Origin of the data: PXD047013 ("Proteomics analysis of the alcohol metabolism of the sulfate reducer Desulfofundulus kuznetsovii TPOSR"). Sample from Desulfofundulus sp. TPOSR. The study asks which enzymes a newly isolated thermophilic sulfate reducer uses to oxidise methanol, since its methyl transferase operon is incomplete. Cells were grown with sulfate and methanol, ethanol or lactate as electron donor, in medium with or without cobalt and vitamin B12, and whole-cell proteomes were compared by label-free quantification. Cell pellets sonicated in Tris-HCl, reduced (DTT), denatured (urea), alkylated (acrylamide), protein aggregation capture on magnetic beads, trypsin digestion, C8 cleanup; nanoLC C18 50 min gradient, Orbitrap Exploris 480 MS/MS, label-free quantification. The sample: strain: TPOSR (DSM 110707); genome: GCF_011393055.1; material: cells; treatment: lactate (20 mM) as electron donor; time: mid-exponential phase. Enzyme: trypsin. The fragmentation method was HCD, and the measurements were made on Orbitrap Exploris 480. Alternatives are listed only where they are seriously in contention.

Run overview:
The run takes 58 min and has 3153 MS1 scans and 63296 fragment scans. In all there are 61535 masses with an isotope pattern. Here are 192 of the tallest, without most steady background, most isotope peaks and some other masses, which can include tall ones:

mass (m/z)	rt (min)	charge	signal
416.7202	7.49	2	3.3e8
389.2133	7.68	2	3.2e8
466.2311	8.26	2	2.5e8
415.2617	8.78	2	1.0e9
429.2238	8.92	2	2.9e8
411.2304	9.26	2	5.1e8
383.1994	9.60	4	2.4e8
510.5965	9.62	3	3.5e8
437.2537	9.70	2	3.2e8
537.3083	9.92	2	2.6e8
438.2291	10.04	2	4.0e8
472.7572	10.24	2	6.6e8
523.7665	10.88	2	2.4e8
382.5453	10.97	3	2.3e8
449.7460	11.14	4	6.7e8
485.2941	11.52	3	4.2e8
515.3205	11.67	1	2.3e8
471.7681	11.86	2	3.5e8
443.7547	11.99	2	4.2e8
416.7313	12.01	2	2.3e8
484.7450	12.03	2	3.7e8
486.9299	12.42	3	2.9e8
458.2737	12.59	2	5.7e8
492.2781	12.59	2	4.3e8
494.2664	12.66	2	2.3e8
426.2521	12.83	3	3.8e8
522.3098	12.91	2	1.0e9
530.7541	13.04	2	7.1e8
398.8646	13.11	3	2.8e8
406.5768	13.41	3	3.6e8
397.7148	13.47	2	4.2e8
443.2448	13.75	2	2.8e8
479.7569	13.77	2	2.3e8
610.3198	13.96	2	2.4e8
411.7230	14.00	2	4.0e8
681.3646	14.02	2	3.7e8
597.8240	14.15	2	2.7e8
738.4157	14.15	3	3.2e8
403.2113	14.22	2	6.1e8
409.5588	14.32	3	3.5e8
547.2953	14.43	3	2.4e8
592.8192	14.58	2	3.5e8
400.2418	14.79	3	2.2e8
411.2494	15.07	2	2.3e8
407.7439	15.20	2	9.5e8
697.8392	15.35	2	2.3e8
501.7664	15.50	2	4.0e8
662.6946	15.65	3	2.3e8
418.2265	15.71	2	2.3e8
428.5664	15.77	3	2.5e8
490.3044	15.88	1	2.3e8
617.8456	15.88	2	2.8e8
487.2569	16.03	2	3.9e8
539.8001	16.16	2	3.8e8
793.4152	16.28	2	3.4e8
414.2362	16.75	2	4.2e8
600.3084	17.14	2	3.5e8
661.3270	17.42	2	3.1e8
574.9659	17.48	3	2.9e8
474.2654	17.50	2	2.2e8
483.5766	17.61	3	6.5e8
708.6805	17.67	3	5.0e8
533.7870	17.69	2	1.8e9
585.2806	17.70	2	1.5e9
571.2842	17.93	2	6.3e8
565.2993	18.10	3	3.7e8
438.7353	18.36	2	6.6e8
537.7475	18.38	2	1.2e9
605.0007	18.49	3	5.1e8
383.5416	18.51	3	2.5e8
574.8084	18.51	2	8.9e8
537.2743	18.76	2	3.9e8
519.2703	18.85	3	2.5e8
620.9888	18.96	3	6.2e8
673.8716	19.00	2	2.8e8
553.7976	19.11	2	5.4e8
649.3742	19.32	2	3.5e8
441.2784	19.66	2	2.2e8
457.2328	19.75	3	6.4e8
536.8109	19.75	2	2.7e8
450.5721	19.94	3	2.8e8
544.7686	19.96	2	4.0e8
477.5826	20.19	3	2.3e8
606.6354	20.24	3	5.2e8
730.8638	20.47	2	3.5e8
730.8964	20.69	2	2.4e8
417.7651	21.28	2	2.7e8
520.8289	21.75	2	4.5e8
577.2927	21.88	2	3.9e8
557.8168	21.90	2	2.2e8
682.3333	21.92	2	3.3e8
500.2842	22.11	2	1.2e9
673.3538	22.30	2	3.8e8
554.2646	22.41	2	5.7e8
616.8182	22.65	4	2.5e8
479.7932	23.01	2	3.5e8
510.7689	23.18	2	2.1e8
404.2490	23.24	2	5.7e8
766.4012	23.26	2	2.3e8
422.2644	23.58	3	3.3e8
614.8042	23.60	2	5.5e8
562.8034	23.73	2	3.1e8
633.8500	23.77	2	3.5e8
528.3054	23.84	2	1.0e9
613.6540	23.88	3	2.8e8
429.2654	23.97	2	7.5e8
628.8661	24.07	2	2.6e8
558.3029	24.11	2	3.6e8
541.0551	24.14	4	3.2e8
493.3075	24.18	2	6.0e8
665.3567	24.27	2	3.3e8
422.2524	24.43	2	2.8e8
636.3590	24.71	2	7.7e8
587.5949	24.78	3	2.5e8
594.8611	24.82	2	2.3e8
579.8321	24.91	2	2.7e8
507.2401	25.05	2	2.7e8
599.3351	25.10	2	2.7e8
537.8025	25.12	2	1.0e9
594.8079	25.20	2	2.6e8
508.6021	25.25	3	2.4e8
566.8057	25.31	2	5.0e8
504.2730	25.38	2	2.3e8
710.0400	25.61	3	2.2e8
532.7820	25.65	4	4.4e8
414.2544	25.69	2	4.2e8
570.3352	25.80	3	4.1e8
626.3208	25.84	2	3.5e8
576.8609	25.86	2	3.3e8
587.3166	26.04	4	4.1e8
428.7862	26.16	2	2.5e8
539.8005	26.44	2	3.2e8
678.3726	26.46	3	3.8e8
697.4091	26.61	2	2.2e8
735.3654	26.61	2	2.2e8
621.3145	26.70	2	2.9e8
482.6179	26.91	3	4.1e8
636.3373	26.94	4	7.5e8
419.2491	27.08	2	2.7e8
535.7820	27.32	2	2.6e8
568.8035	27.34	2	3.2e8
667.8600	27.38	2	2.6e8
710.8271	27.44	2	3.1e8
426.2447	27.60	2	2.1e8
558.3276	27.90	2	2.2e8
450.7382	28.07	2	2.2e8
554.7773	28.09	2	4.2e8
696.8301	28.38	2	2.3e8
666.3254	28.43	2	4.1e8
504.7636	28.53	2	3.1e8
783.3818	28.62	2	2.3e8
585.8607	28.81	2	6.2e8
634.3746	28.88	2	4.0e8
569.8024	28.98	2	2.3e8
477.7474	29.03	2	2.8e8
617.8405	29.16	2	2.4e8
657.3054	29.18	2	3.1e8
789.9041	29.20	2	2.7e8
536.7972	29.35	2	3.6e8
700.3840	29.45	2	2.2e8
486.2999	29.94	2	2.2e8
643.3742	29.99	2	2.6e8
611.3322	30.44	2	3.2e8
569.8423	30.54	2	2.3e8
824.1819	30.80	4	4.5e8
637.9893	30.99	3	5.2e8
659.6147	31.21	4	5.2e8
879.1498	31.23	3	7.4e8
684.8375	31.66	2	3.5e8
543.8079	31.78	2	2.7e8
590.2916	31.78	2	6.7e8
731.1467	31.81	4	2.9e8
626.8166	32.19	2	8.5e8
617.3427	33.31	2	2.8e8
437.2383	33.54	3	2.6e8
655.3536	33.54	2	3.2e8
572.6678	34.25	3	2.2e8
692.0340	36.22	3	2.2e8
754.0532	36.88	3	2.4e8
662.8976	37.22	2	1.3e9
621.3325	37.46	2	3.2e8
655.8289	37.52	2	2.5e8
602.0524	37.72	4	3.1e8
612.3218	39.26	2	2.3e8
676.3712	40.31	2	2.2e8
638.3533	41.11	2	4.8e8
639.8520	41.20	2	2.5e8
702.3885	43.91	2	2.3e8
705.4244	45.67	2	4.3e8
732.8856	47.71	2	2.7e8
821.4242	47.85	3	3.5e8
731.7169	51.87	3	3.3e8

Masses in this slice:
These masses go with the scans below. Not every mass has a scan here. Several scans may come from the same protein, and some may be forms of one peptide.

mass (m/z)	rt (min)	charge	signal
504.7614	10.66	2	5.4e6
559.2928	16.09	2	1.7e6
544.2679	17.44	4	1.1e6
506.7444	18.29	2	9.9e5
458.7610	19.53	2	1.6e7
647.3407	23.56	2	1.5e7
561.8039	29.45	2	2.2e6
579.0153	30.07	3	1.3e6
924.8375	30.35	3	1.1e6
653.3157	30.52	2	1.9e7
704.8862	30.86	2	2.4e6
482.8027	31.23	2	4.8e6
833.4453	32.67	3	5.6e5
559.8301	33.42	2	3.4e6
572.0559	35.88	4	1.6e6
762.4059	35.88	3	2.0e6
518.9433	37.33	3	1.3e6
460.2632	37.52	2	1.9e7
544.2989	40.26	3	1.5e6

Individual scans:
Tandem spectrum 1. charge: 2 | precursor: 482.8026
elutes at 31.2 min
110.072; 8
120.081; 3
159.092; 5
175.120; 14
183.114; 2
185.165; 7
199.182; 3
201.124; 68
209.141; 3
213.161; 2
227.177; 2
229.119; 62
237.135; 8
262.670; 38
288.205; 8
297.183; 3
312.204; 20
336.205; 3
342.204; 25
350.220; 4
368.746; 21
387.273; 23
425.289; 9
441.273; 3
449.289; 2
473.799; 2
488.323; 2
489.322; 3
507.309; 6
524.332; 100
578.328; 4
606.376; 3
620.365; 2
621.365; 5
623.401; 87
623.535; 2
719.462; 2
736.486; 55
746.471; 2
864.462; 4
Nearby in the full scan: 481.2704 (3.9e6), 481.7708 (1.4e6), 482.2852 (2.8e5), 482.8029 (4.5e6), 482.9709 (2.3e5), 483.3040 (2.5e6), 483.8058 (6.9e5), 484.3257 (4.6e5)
What it could be:
- VELVHVLR (very strong)
Source protein: Putative sporulation protein YtxC (SAMN02745219_01394, A0A1M6F7M5, Desulfofundulus thermosubterraneus)
Assigned peaks:
y4: 524.332
y5: 623.401
a2: 201.124
b2: 229.119
y6: 736.486
y4²⁺: 262.670
b3: 342.204
y3: 387.273
y6²⁺: 368.746
y5²⁺: 312.204
y1: 175.120
y2: 288.205
immonium H: 110.072
int. VH: 237.135
int. LV-CO: 185.165
y4-NH3: 507.309
int. LVH: 350.220
b5: 578.328
int. VHV: 336.205
b4: 441.273
int. VH-CO: 209.141
y5-NH3: 606.376
precursor-H2O²⁺: 473.799
y6-NH3: 719.462
int. LV: 213.161
int. LVHV: 449.289

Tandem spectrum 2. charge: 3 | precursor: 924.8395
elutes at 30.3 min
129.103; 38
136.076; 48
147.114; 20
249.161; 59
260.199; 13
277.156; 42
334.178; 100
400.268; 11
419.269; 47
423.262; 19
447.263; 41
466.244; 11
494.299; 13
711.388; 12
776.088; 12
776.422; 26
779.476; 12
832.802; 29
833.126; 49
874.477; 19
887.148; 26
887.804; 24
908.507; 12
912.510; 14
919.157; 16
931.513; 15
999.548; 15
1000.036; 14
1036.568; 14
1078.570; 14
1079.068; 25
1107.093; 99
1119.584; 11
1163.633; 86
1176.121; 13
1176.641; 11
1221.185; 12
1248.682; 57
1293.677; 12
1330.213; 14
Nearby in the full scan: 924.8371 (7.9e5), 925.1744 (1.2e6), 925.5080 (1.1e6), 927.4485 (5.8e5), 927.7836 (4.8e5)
What it could be:
- IYGIIGGTHLGPATKEQQEATIAYLK (very strong)
Source protein: 7,8-dihydropterin-6-yl-methyl-4-(Beta-D-ribofuranosyl)aminobenzene 5'-phosphate synthase (SAMN02745219_02672, A0A1M6JQZ3, Desulfofundulus thermosubterraneus)
Assigned peaks:
b3: 334.178
y21²⁺: 1107.093
y22²⁺: 1163.633
a2: 249.161
y24²⁺: 1248.682
immonium Y: 136.076
a4: 419.269
b2: 277.156
b4: 447.263
y1-H2O: 129.103
y25³⁺: 887.148
y20²⁺ 13C: 1079.068
y1: 147.114
y16²⁺: 874.477
y3: 423.262
precursor-NH3³⁺: 919.157
y18²⁺: 999.548
y25²⁺: 1330.213
b9: 912.510
y20²⁺: 1078.570
y9: 1036.568
y2: 260.199
y4: 494.299
y7: 779.476
y11: 1293.677
y8: 908.507
y12²⁺: 711.388

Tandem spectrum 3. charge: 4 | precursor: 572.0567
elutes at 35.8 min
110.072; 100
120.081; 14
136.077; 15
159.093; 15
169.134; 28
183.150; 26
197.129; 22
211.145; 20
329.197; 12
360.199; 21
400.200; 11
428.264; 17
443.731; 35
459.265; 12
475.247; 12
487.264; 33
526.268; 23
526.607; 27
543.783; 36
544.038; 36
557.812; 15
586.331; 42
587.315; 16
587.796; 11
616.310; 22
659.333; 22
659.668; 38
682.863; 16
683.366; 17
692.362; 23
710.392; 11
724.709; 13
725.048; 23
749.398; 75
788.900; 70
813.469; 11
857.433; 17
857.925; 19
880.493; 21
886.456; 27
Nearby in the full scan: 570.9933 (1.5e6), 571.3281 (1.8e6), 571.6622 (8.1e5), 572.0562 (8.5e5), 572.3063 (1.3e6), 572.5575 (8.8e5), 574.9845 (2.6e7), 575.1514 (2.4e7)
What it could be:
- LPVYVHPDFFALHYVSQPR (very strong)
Source protein: 7,8-dihydropterin-6-yl-methyl-4-(Beta-D-ribofuranosyl)aminobenzene 5'-phosphate synthase (SAMN02745219_02672, A0A1M6JQZ3, Desulfofundulus thermosubterraneus)
Assigned peaks:
immonium H: 110.072
y6: 749.398
y13²⁺: 788.900
y5: 586.331
y16³⁺ 13C: 659.668
y18⁴⁺: 543.783
y18⁴⁺ 13C: 544.038
y7²⁺: 443.731
y4: 487.264
int. PV-CO: 169.134
y7: 886.456
y13³⁺ 13C: 526.607
a2: 183.150
y17³⁺: 692.362
y18³⁺ 13C: 725.048
y13³⁺: 526.268
y16³⁺: 659.333
int. PV: 197.129
b2: 211.145
y14²⁺: 857.433
y11²⁺ 13C: 683.366
y11²⁺: 682.863
immonium Y: 136.077
immonium F: 120.081
y18³⁺: 724.709
int. PVYV: 459.265
int. YVH: 400.200

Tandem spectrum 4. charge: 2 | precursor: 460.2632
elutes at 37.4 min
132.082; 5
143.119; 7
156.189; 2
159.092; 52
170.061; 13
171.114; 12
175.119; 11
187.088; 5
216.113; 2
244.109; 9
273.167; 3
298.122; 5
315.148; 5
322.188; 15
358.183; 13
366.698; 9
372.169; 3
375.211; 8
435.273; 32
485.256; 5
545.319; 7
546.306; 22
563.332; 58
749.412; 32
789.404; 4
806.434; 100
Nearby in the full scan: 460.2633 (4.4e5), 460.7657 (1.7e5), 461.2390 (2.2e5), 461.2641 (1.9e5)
What it could be:
- LGWQLFR (very strong)
Source protein: Heterodisulfide reductase subunit C (SAMN02745219_00998, A0A1M6DTW5, Desulfofundulus thermosubterraneus)
Assigned peaks:
y6: 806.434
y4: 563.332
immonium W: 159.092
y3: 435.273
y5: 749.412
y4-NH3: 546.306
y2: 322.188
b2: 171.114
y1: 175.119
int. GW: 244.109
y5-NH3²⁺: 366.698
y5²⁺: 375.211
y4-H2O: 545.319
a2: 143.119
int. WQ: 315.148
b4: 485.256
y6-NH3: 789.404
int. GWQ: 372.169
int. GW-CO: 216.113

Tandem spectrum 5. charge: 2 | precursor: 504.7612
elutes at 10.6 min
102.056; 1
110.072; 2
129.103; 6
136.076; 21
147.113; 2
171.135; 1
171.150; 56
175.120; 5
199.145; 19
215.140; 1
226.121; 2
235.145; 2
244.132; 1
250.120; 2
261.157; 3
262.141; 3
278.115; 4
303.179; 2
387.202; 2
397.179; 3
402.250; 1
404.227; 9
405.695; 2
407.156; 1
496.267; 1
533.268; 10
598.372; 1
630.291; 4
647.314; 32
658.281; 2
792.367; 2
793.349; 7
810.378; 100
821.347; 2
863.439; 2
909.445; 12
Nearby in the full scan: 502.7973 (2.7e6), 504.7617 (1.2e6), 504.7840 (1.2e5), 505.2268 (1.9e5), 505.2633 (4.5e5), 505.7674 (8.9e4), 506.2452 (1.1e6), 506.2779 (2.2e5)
What it could be:
- VVYNETQR (very strong)
Source protein: Benzoyl-CoA reductase/2-hydroxyglutaryl-CoA dehydratase subunit, BcrC/BadD/HgdB (SAMN02745219_02470, A0A1M6J027, Desulfofundulus thermosubterraneus)
Assigned peaks:
y6: 810.378
a2: 171.150
y5: 647.314
immonium Y: 136.076
b2: 199.145
y7: 909.445
y4: 533.268
y3: 404.227
y6-NH3: 793.349
y1: 175.120
y5-NH3: 630.291
int. YN: 278.115
y6-NH3²⁺: 397.179
y6²⁺: 405.695
y3-NH3: 387.202
y2: 303.179
y6-H2O: 792.367
int. YN-CO: 250.120
int. YNE: 407.156
immonium E: 102.056

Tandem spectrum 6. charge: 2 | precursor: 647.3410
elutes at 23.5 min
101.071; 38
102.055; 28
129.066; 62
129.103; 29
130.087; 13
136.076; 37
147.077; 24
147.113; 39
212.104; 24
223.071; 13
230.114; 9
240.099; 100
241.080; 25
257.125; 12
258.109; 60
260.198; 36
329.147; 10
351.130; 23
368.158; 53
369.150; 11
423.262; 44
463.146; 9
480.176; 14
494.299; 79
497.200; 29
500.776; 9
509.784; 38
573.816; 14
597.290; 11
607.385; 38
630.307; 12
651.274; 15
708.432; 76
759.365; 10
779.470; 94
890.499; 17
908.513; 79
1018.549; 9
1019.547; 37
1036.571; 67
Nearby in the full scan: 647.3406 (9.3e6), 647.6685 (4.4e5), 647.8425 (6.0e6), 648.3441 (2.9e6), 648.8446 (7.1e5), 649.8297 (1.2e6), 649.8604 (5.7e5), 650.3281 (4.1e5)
Relative to scan 2, this peptide measures about 1478.83 Da lighter. The peaks in common include that scan's y1, y2, y3, y4, y7, y8 and y9.
What it could be:
- EQQEATIAYLK (very strong)
Source protein: 7,8-dihydropterin-6-yl-methyl-4-(Beta-D-ribofuranosyl)aminobenzene 5'-phosphate synthase (SAMN02745219_02672, A0A1M6JQZ3, Desulfofundulus thermosubterraneus)
Assigned peaks:
b2-H2O: 240.099
y7: 779.470
y4: 494.299
y8: 908.513
y6: 708.432
y9: 1036.571
b2: 258.109
b3-H2O: 368.158
y3: 423.262
y1: 147.113
y5: 607.385
y9-H2O²⁺: 509.784
immonium Q: 101.071
immonium Y: 136.076
y9-NH3: 1019.547
y2: 260.198
b4-H2O: 497.200
y1-H2O: 129.103
a1: 102.055
b2-NH3: 241.080
y8-H2O: 890.499
y10-H2O²⁺: 573.816
y1-NH3: 130.087
int. QQ: 257.125
int. QEA: 329.147
a2: 230.114

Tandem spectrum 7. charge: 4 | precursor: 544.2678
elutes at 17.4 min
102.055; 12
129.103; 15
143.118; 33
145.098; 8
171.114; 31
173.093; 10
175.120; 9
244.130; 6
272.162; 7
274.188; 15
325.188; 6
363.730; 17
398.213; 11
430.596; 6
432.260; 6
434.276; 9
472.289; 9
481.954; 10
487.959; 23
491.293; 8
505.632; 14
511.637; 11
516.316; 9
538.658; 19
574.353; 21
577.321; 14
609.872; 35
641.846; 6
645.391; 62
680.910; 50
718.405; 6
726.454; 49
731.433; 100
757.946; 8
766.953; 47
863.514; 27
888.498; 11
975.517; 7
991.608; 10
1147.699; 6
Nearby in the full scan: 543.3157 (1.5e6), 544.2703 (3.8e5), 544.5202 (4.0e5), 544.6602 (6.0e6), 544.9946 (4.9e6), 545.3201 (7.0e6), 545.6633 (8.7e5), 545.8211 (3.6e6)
What it could be:
- MLTETGEEEGDNPAVKPVTR as its M+1 isotope (strong)
Source protein: DNA-directed RNA polymerase subunit omega (rpoZ, A0A1M6BQE5, Desulfofundulus thermosubterraneus)
Assigned peaks:
y11²⁺: 577.321
immonium E: 102.055
y8²⁺: 434.276
y4: 472.289
y1: 175.120
y9²⁺: 491.293
y12²⁺: 641.846

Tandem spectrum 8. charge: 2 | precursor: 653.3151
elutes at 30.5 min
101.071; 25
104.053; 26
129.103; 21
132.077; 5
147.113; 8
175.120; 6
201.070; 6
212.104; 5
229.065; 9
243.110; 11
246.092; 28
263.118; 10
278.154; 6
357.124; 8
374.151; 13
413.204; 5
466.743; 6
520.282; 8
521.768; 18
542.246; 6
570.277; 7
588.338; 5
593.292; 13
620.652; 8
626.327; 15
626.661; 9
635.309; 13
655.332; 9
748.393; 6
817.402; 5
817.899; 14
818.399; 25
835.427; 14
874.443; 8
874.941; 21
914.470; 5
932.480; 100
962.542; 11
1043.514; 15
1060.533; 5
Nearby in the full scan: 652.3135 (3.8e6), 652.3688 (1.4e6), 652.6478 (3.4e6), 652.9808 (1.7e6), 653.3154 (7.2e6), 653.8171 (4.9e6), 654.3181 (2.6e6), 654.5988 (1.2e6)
What it could be:
- MNQPSLDELMK (very strong)
Source protein: DNA-directed RNA polymerase subunit omega (rpoZ, A0A1M6BQE5, Desulfofundulus thermosubterraneus)
Assigned peaks:
y8: 932.480
b2: 246.092
immonium M: 104.053
y7-NH3: 818.399
immonium Q: 101.071
y1-H2O: 129.103
y9-H2O²⁺: 521.768
y9-NH3: 1043.514
y7: 835.427
b3: 374.151
y5: 635.309
int. NQ: 243.110
int. PSLDEL: 655.332
b2-NH3: 229.065
y4: 520.282
y1: 147.113
b3-NH3: 357.124
y2: 278.154
y6: 748.393
int. PSLDE: 542.246
y8²⁺: 466.743
y9: 1060.533
y8-H2O: 914.470
int. PSLD: 413.204

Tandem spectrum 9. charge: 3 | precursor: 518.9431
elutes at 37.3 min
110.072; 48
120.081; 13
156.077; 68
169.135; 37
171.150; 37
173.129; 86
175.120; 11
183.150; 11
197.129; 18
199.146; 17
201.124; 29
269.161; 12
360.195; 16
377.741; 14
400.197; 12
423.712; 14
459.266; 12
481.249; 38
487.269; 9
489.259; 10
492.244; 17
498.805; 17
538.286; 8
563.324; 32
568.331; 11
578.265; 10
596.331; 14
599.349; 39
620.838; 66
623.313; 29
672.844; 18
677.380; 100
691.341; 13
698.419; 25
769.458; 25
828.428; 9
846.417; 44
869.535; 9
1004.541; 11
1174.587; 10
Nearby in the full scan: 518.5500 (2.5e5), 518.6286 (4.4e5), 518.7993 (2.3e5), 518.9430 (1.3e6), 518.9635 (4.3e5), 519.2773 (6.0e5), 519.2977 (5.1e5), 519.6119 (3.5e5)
Compared with scan 3, this peptide measures about 730.39 Da lighter. Moved by the same mass, divided by the ion's charge: that scan's y13²⁺ to 423.712 (y7²⁺ here), y14²⁺ to 492.244 (y8²⁺ here), y18³⁺ to 481.249 (y12³⁺ here).
What it could be:
- LPVYVHPDFFALH (very strong)
Source protein: 7,8-dihydropterin-6-yl-methyl-4-(Beta-D-ribofuranosyl)aminobenzene 5'-phosphate synthase (SAMN02745219_02672, A0A1M6JQZ3, Desulfofundulus thermosubterraneus)
Assigned peaks:
y1: 156.077
immonium H: 110.072
y7: 846.417
y12³⁺: 481.249
y10²⁺: 623.313
y11²⁺: 672.844
y8²⁺: 492.244
int. PVY: 360.195
y7²⁺: 423.712
immonium F: 120.081
y2: 269.161
int. YVH: 400.197
a2: 183.150
int. PDFFA: 578.265
y4: 487.269

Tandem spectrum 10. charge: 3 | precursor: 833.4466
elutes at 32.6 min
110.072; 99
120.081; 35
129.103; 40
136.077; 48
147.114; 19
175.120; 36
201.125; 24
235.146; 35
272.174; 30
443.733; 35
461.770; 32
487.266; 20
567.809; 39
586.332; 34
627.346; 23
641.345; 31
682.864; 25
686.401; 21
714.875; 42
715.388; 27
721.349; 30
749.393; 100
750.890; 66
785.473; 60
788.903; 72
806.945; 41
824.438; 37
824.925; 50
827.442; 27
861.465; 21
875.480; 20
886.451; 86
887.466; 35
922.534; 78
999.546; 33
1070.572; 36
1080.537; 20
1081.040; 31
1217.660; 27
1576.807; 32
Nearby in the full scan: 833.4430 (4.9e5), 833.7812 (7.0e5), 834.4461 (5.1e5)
Against scan 3, the neutral mass is about 213.12 Da heavier. Recurring here: scan 3's y4, y5, y6, y7, y7²⁺, y11²⁺ and y13²⁺.
What it could be:
- GRLPVYVHPDFFALHYVSQPR (very strong)
Source protein: 7,8-dihydropterin-6-yl-methyl-4-(Beta-D-ribofuranosyl)aminobenzene 5'-phosphate synthase (SAMN02745219_02672, A0A1M6JQZ3, Desulfofundulus thermosubterraneus)
Assigned peaks:
y6: 749.393
immonium H: 110.072
y7: 886.451
b8: 922.534
y13²⁺: 788.903
b7: 785.473
immonium Y: 136.077
b12²⁺: 714.875
b14²⁺: 806.945
b10²⁺: 567.809
y1: 175.120
y9: 1070.572
y7²⁺: 443.733
immonium F: 120.081
y5: 586.332
y8: 999.546
b8²⁺: 461.770
y13: 1576.807
b11²⁺: 641.345
y2: 272.174
y10: 1217.660
precursor-H2O³⁺: 827.442
y11²⁺: 682.864
b6: 686.401
y4: 487.266
b15²⁺: 875.480

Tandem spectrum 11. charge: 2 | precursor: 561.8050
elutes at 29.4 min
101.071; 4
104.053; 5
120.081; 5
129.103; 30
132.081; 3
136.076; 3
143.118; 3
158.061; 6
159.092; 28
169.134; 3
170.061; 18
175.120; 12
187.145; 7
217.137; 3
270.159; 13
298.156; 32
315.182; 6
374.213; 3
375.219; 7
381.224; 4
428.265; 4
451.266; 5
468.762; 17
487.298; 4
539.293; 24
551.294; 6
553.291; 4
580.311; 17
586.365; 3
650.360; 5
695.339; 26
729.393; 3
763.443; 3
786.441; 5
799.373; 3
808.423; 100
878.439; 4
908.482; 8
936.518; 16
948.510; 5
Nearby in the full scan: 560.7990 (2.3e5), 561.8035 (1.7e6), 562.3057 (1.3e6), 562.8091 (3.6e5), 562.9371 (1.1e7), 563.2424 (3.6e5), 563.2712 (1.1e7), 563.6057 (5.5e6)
What it could be:
- WKLDEYLR (very strong)
Source protein: HepT-like domain-containing protein (SAMN02745219_00737, A0A1M6CRM8, Desulfofundulus thermosubterraneus)
Assigned peaks:
y6: 808.423
b2-NH3: 298.156
immonium W: 159.092
y5: 695.339
y7²⁺: 468.762
y4: 580.311
y7: 936.518
y1: 175.120
b2: 315.182
y3: 451.266
precursor-NH3²⁺: 553.291
b3: 428.265
immonium Y: 136.076

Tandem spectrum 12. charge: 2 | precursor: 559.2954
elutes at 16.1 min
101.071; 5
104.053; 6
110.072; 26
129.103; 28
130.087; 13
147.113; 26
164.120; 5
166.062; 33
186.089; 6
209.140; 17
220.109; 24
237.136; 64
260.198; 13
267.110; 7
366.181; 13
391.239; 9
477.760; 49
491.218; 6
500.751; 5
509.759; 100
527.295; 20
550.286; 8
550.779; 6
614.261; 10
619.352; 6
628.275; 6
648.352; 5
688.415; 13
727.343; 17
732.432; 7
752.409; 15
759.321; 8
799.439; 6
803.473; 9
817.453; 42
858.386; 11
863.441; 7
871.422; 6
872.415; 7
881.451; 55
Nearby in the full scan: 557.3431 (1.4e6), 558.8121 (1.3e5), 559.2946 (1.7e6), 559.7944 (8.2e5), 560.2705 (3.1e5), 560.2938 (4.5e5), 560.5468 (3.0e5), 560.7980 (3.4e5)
What it could be:
- VHETM(ox)LMLK (very strong)
Source protein: Heterodisulfide reductase subunit C (SAMN02745219_00998, A0A1M6DTW5, Desulfofundulus thermosubterraneus)
Assigned peaks:
y8²⁺: 509.759
b2: 237.136
y7: 881.451
y8-CH4SO²⁺: 477.760
y7-CH4SO: 817.453
y1-H2O: 129.103
immonium H: 110.072
y1: 147.113
precursor-CH4SO²⁺: 527.295
b6: 727.343
a2: 209.140
y6: 752.409
b3: 366.181
y1-NH3: 130.087
y2: 260.198
b7: 858.386
b5: 614.261
y3: 391.239
precursor-H2O²⁺: 550.286
int. HE: 267.110
y7-H2O: 863.441
precursor-NH3²⁺: 550.779
immonium M: 104.053
int. ETM(ox)L: 491.218
y8-H2O²⁺: 500.751

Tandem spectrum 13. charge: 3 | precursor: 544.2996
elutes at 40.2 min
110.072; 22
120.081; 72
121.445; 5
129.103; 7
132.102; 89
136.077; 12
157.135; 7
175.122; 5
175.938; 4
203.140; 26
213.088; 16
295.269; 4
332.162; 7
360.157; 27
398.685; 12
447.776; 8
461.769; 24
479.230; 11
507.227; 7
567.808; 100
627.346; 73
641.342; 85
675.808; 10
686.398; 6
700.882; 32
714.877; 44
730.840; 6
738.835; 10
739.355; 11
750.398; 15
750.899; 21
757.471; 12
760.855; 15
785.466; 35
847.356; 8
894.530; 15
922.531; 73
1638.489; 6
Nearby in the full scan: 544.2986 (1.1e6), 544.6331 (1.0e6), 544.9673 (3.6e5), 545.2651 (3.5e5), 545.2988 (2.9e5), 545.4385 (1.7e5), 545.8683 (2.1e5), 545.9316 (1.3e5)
Relative to scan 10, this peptide measures about 867.44 Da lighter. Shared peaks include scan 10's b6, b7, b8, b8²⁺, b10²⁺, b11²⁺ and b12²⁺. Moved by the same mass: scan 10's y8 to 132.102 (y1 here).
What it could be:
- GRLPVYVHPDFFAL (very strong)
Source protein: 7,8-dihydropterin-6-yl-methyl-4-(Beta-D-ribofuranosyl)aminobenzene 5'-phosphate synthase (SAMN02745219_02672, A0A1M6JQZ3, Desulfofundulus thermosubterraneus)
Assigned peaks:
b10²⁺: 567.808
y1: 132.102
b11²⁺: 641.342
b8: 922.531
immonium F: 120.081
b12²⁺: 714.877
b7: 785.466
int. PDF: 360.157
y2: 203.140
b8²⁺: 461.769
immonium H: 110.072
b13²⁺ 13C: 750.899
int. PD: 213.088
a8: 894.530
b13²⁺: 750.398
immonium Y: 136.077
a7: 757.471
int. PDFF: 507.227
b6: 686.398

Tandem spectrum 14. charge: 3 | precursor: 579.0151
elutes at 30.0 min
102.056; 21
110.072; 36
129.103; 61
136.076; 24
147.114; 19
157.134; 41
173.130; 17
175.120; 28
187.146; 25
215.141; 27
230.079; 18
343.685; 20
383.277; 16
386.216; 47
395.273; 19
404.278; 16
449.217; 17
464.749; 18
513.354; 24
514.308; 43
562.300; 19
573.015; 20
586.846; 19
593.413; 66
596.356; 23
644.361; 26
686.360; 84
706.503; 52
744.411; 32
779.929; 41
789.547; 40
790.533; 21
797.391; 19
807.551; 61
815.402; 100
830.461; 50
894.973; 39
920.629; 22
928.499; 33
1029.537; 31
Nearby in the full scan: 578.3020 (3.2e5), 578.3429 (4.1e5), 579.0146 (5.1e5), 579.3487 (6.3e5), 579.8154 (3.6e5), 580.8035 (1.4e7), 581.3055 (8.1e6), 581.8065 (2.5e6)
What it could be:
- LRLPILTLEGDKPNR (very strong)
Source protein: Benzoyl-CoA reductase/2-hydroxyglutaryl-CoA dehydratase subunit, BcrC/BadD/HgdB (SAMN02745219_02470, A0A1M6J027, Desulfofundulus thermosubterraneus)
Assigned peaks:
y7: 815.402
y6: 686.360
b5: 593.413
b7: 807.551
b6: 706.503
y3: 386.216
y4: 514.308
b7-H2O: 789.547
y8: 928.499
y9: 1029.537
y1: 175.120
int. LT: 215.141
int. LT-CO: 187.146
b8: 920.629
immonium E: 102.056
b7-NH3: 790.533
y6²⁺: 343.685
precursor-H2O³⁺: 573.015
b7-H2O²⁺: 395.273
y7-H2O: 797.391
y8²⁺: 464.749
b3: 383.277
b7²⁺: 404.278

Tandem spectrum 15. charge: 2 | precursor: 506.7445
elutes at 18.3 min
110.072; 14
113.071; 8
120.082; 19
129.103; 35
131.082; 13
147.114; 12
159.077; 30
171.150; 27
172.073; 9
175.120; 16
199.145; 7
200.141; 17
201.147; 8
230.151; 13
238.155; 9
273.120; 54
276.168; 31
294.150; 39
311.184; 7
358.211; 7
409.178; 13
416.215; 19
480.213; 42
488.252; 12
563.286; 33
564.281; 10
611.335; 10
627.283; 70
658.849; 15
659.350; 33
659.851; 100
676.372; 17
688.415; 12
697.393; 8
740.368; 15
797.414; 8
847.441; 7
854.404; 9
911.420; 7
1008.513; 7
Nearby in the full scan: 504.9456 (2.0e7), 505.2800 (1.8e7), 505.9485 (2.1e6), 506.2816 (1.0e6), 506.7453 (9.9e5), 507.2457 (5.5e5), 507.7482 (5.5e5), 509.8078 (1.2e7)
What it could be:
- TGNLFADM(ox)K (very strong)
Source protein: Heterodisulfide reductase subunit C (SAMN02745219_00998, A0A1M6DTW5, Desulfofundulus thermosubterraneus)
Assigned peaks:
y5: 627.283
b3: 273.120
y4: 480.213
y2: 294.150
y1-H2O: 129.103
y5-CH4SO: 563.286
b2: 159.077
y4-CH4SO: 416.215
immonium F: 120.082
y6-CH4SO: 676.372
y6: 740.368
y3: 409.178
y2-CH4SO: 230.151
a2: 131.082
y1: 147.114
y7: 854.404

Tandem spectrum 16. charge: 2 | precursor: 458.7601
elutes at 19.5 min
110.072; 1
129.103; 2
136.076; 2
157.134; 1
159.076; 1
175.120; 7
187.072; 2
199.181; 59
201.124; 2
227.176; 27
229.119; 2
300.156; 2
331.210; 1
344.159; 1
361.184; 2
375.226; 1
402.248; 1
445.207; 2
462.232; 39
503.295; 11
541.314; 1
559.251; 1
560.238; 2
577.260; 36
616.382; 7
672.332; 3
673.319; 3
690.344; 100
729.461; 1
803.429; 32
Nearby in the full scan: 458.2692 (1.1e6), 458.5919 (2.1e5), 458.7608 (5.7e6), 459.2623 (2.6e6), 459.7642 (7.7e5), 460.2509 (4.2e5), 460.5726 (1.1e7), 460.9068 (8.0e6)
What it could be:
- ILLDTGER (very strong)
Source protein: 7,8-dihydropterin-6-yl-methyl-4-(Beta-D-ribofuranosyl)aminobenzene 5'-phosphate synthase (SAMN02745219_02672, A0A1M6JQZ3, Desulfofundulus thermosubterraneus)
Assigned peaks:
y6: 690.344
a2: 199.181
y4: 462.232
y5: 577.260
y7: 803.429
b2: 227.176
y1: 175.120
y6-H2O: 672.332
y6-NH3: 673.319
y3: 361.184
y4-NH3: 445.207
int. GE: 187.072
y5-NH3: 560.238
int. LD: 229.119
int. LD-CO: 201.124
y5-H2O: 559.251
y3-NH3: 344.159
int. TG: 159.076

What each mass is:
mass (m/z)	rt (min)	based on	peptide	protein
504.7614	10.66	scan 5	VVYNETQR	Benzoyl-CoA reductase/2-hydroxyglutaryl-CoA dehydratase subunit, BcrC/BadD/HgdB (A0A1M6J027)
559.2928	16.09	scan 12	VHETM(ox)LMLK	Heterodisulfide reductase subunit C (A0A1M6DTW5)
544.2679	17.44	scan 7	MLTETGEEEGDNPAVKPVTR as its M+1 isotope	rpoZ
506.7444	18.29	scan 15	TGNLFADM(ox)K	Heterodisulfide reductase subunit C (A0A1M6DTW5)
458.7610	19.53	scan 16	ILLDTGER	7,8-dihydropterin-6-yl-methyl-4-(Beta-D-ribofuranosyl)aminobenzene 5'-phosphate synthase (A0A1M6JQZ3)
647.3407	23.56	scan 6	EQQEATIAYLK	7,8-dihydropterin-6-yl-methyl-4-(Beta-D-ribofuranosyl)aminobenzene 5'-phosphate synthase (A0A1M6JQZ3)
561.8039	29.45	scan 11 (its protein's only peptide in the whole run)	WKLDEYLR	HepT-like domain-containing protein (A0A1M6CRM8) (rests on one peptide)
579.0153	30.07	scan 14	LRLPILTLEGDKPNR	Benzoyl-CoA reductase/2-hydroxyglutaryl-CoA dehydratase subunit, BcrC/BadD/HgdB (A0A1M6J027)
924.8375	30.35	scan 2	IYGIIGGTHLGPATKEQQEATIAYLK	7,8-dihydropterin-6-yl-methyl-4-(Beta-D-ribofuranosyl)aminobenzene 5'-phosphate synthase (A0A1M6JQZ3)
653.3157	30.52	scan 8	MNQPSLDELMK	rpoZ
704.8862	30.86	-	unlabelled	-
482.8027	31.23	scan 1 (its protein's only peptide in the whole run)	VELVHVLR	Putative sporulation protein YtxC (A0A1M6F7M5) (rests on one peptide)
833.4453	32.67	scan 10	GRLPVYVHPDFFALHYVSQPR	7,8-dihydropterin-6-yl-methyl-4-(Beta-D-ribofuranosyl)aminobenzene 5'-phosphate synthase (A0A1M6JQZ3)
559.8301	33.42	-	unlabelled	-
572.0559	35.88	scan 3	LPVYVHPDFFALHYVSQPR	7,8-dihydropterin-6-yl-methyl-4-(Beta-D-ribofuranosyl)aminobenzene 5'-phosphate synthase (A0A1M6JQZ3)
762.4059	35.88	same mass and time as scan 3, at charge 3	LPVYVHPDFFALHYVSQPR	7,8-dihydropterin-6-yl-methyl-4-(Beta-D-ribofuranosyl)aminobenzene 5'-phosphate synthase (A0A1M6JQZ3)
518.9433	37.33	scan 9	LPVYVHPDFFALH	7,8-dihydropterin-6-yl-methyl-4-(Beta-D-ribofuranosyl)aminobenzene 5'-phosphate synthase (A0A1M6JQZ3)
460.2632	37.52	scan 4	LGWQLFR	Heterodisulfide reductase subunit C (A0A1M6DTW5)
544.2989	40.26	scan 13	GRLPVYVHPDFFAL	7,8-dihydropterin-6-yl-methyl-4-(Beta-D-ribofuranosyl)aminobenzene 5'-phosphate synthase (A0A1M6JQZ3)

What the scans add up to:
- Scans 2, 3, 6, 9, 10, 13 and 16: 7 peptides of 7,8-dihydropterin-6-yl-methyl-4-(Beta-D-ribofuranosyl)aminobenzene 5'-phosphate synthase (SAMN02745219_02672, A0A1M6JQZ3, Desulfofundulus thermosubterraneus). These scans cover residues 35-42, 83-103 and 209-234 of its 282 residues.
- Scans 4, 12 and 15: 3 peptides of Heterodisulfide reductase subunit C (SAMN02745219_00998, A0A1M6DTW5, Desulfofundulus thermosubterraneus). These scans cover residues 134-142 and 147-162 of its 189 residues.
- Scans 5 and 14: 2 peptides of Benzoyl-CoA reductase/2-hydroxyglutaryl-CoA dehydratase subunit, BcrC/BadD/HgdB (SAMN02745219_02470, A0A1M6J027, Desulfofundulus thermosubterraneus). These scans cover residues 225-232 and 296-310 of its 327 residues.
- Scans 7 and 8: 2 peptides of DNA-directed RNA polymerase subunit omega (rpoZ, A0A1M6BQE5, Desulfofundulus thermosubterraneus). These scans cover residues 1-11 and 29-48 of its 68 residues.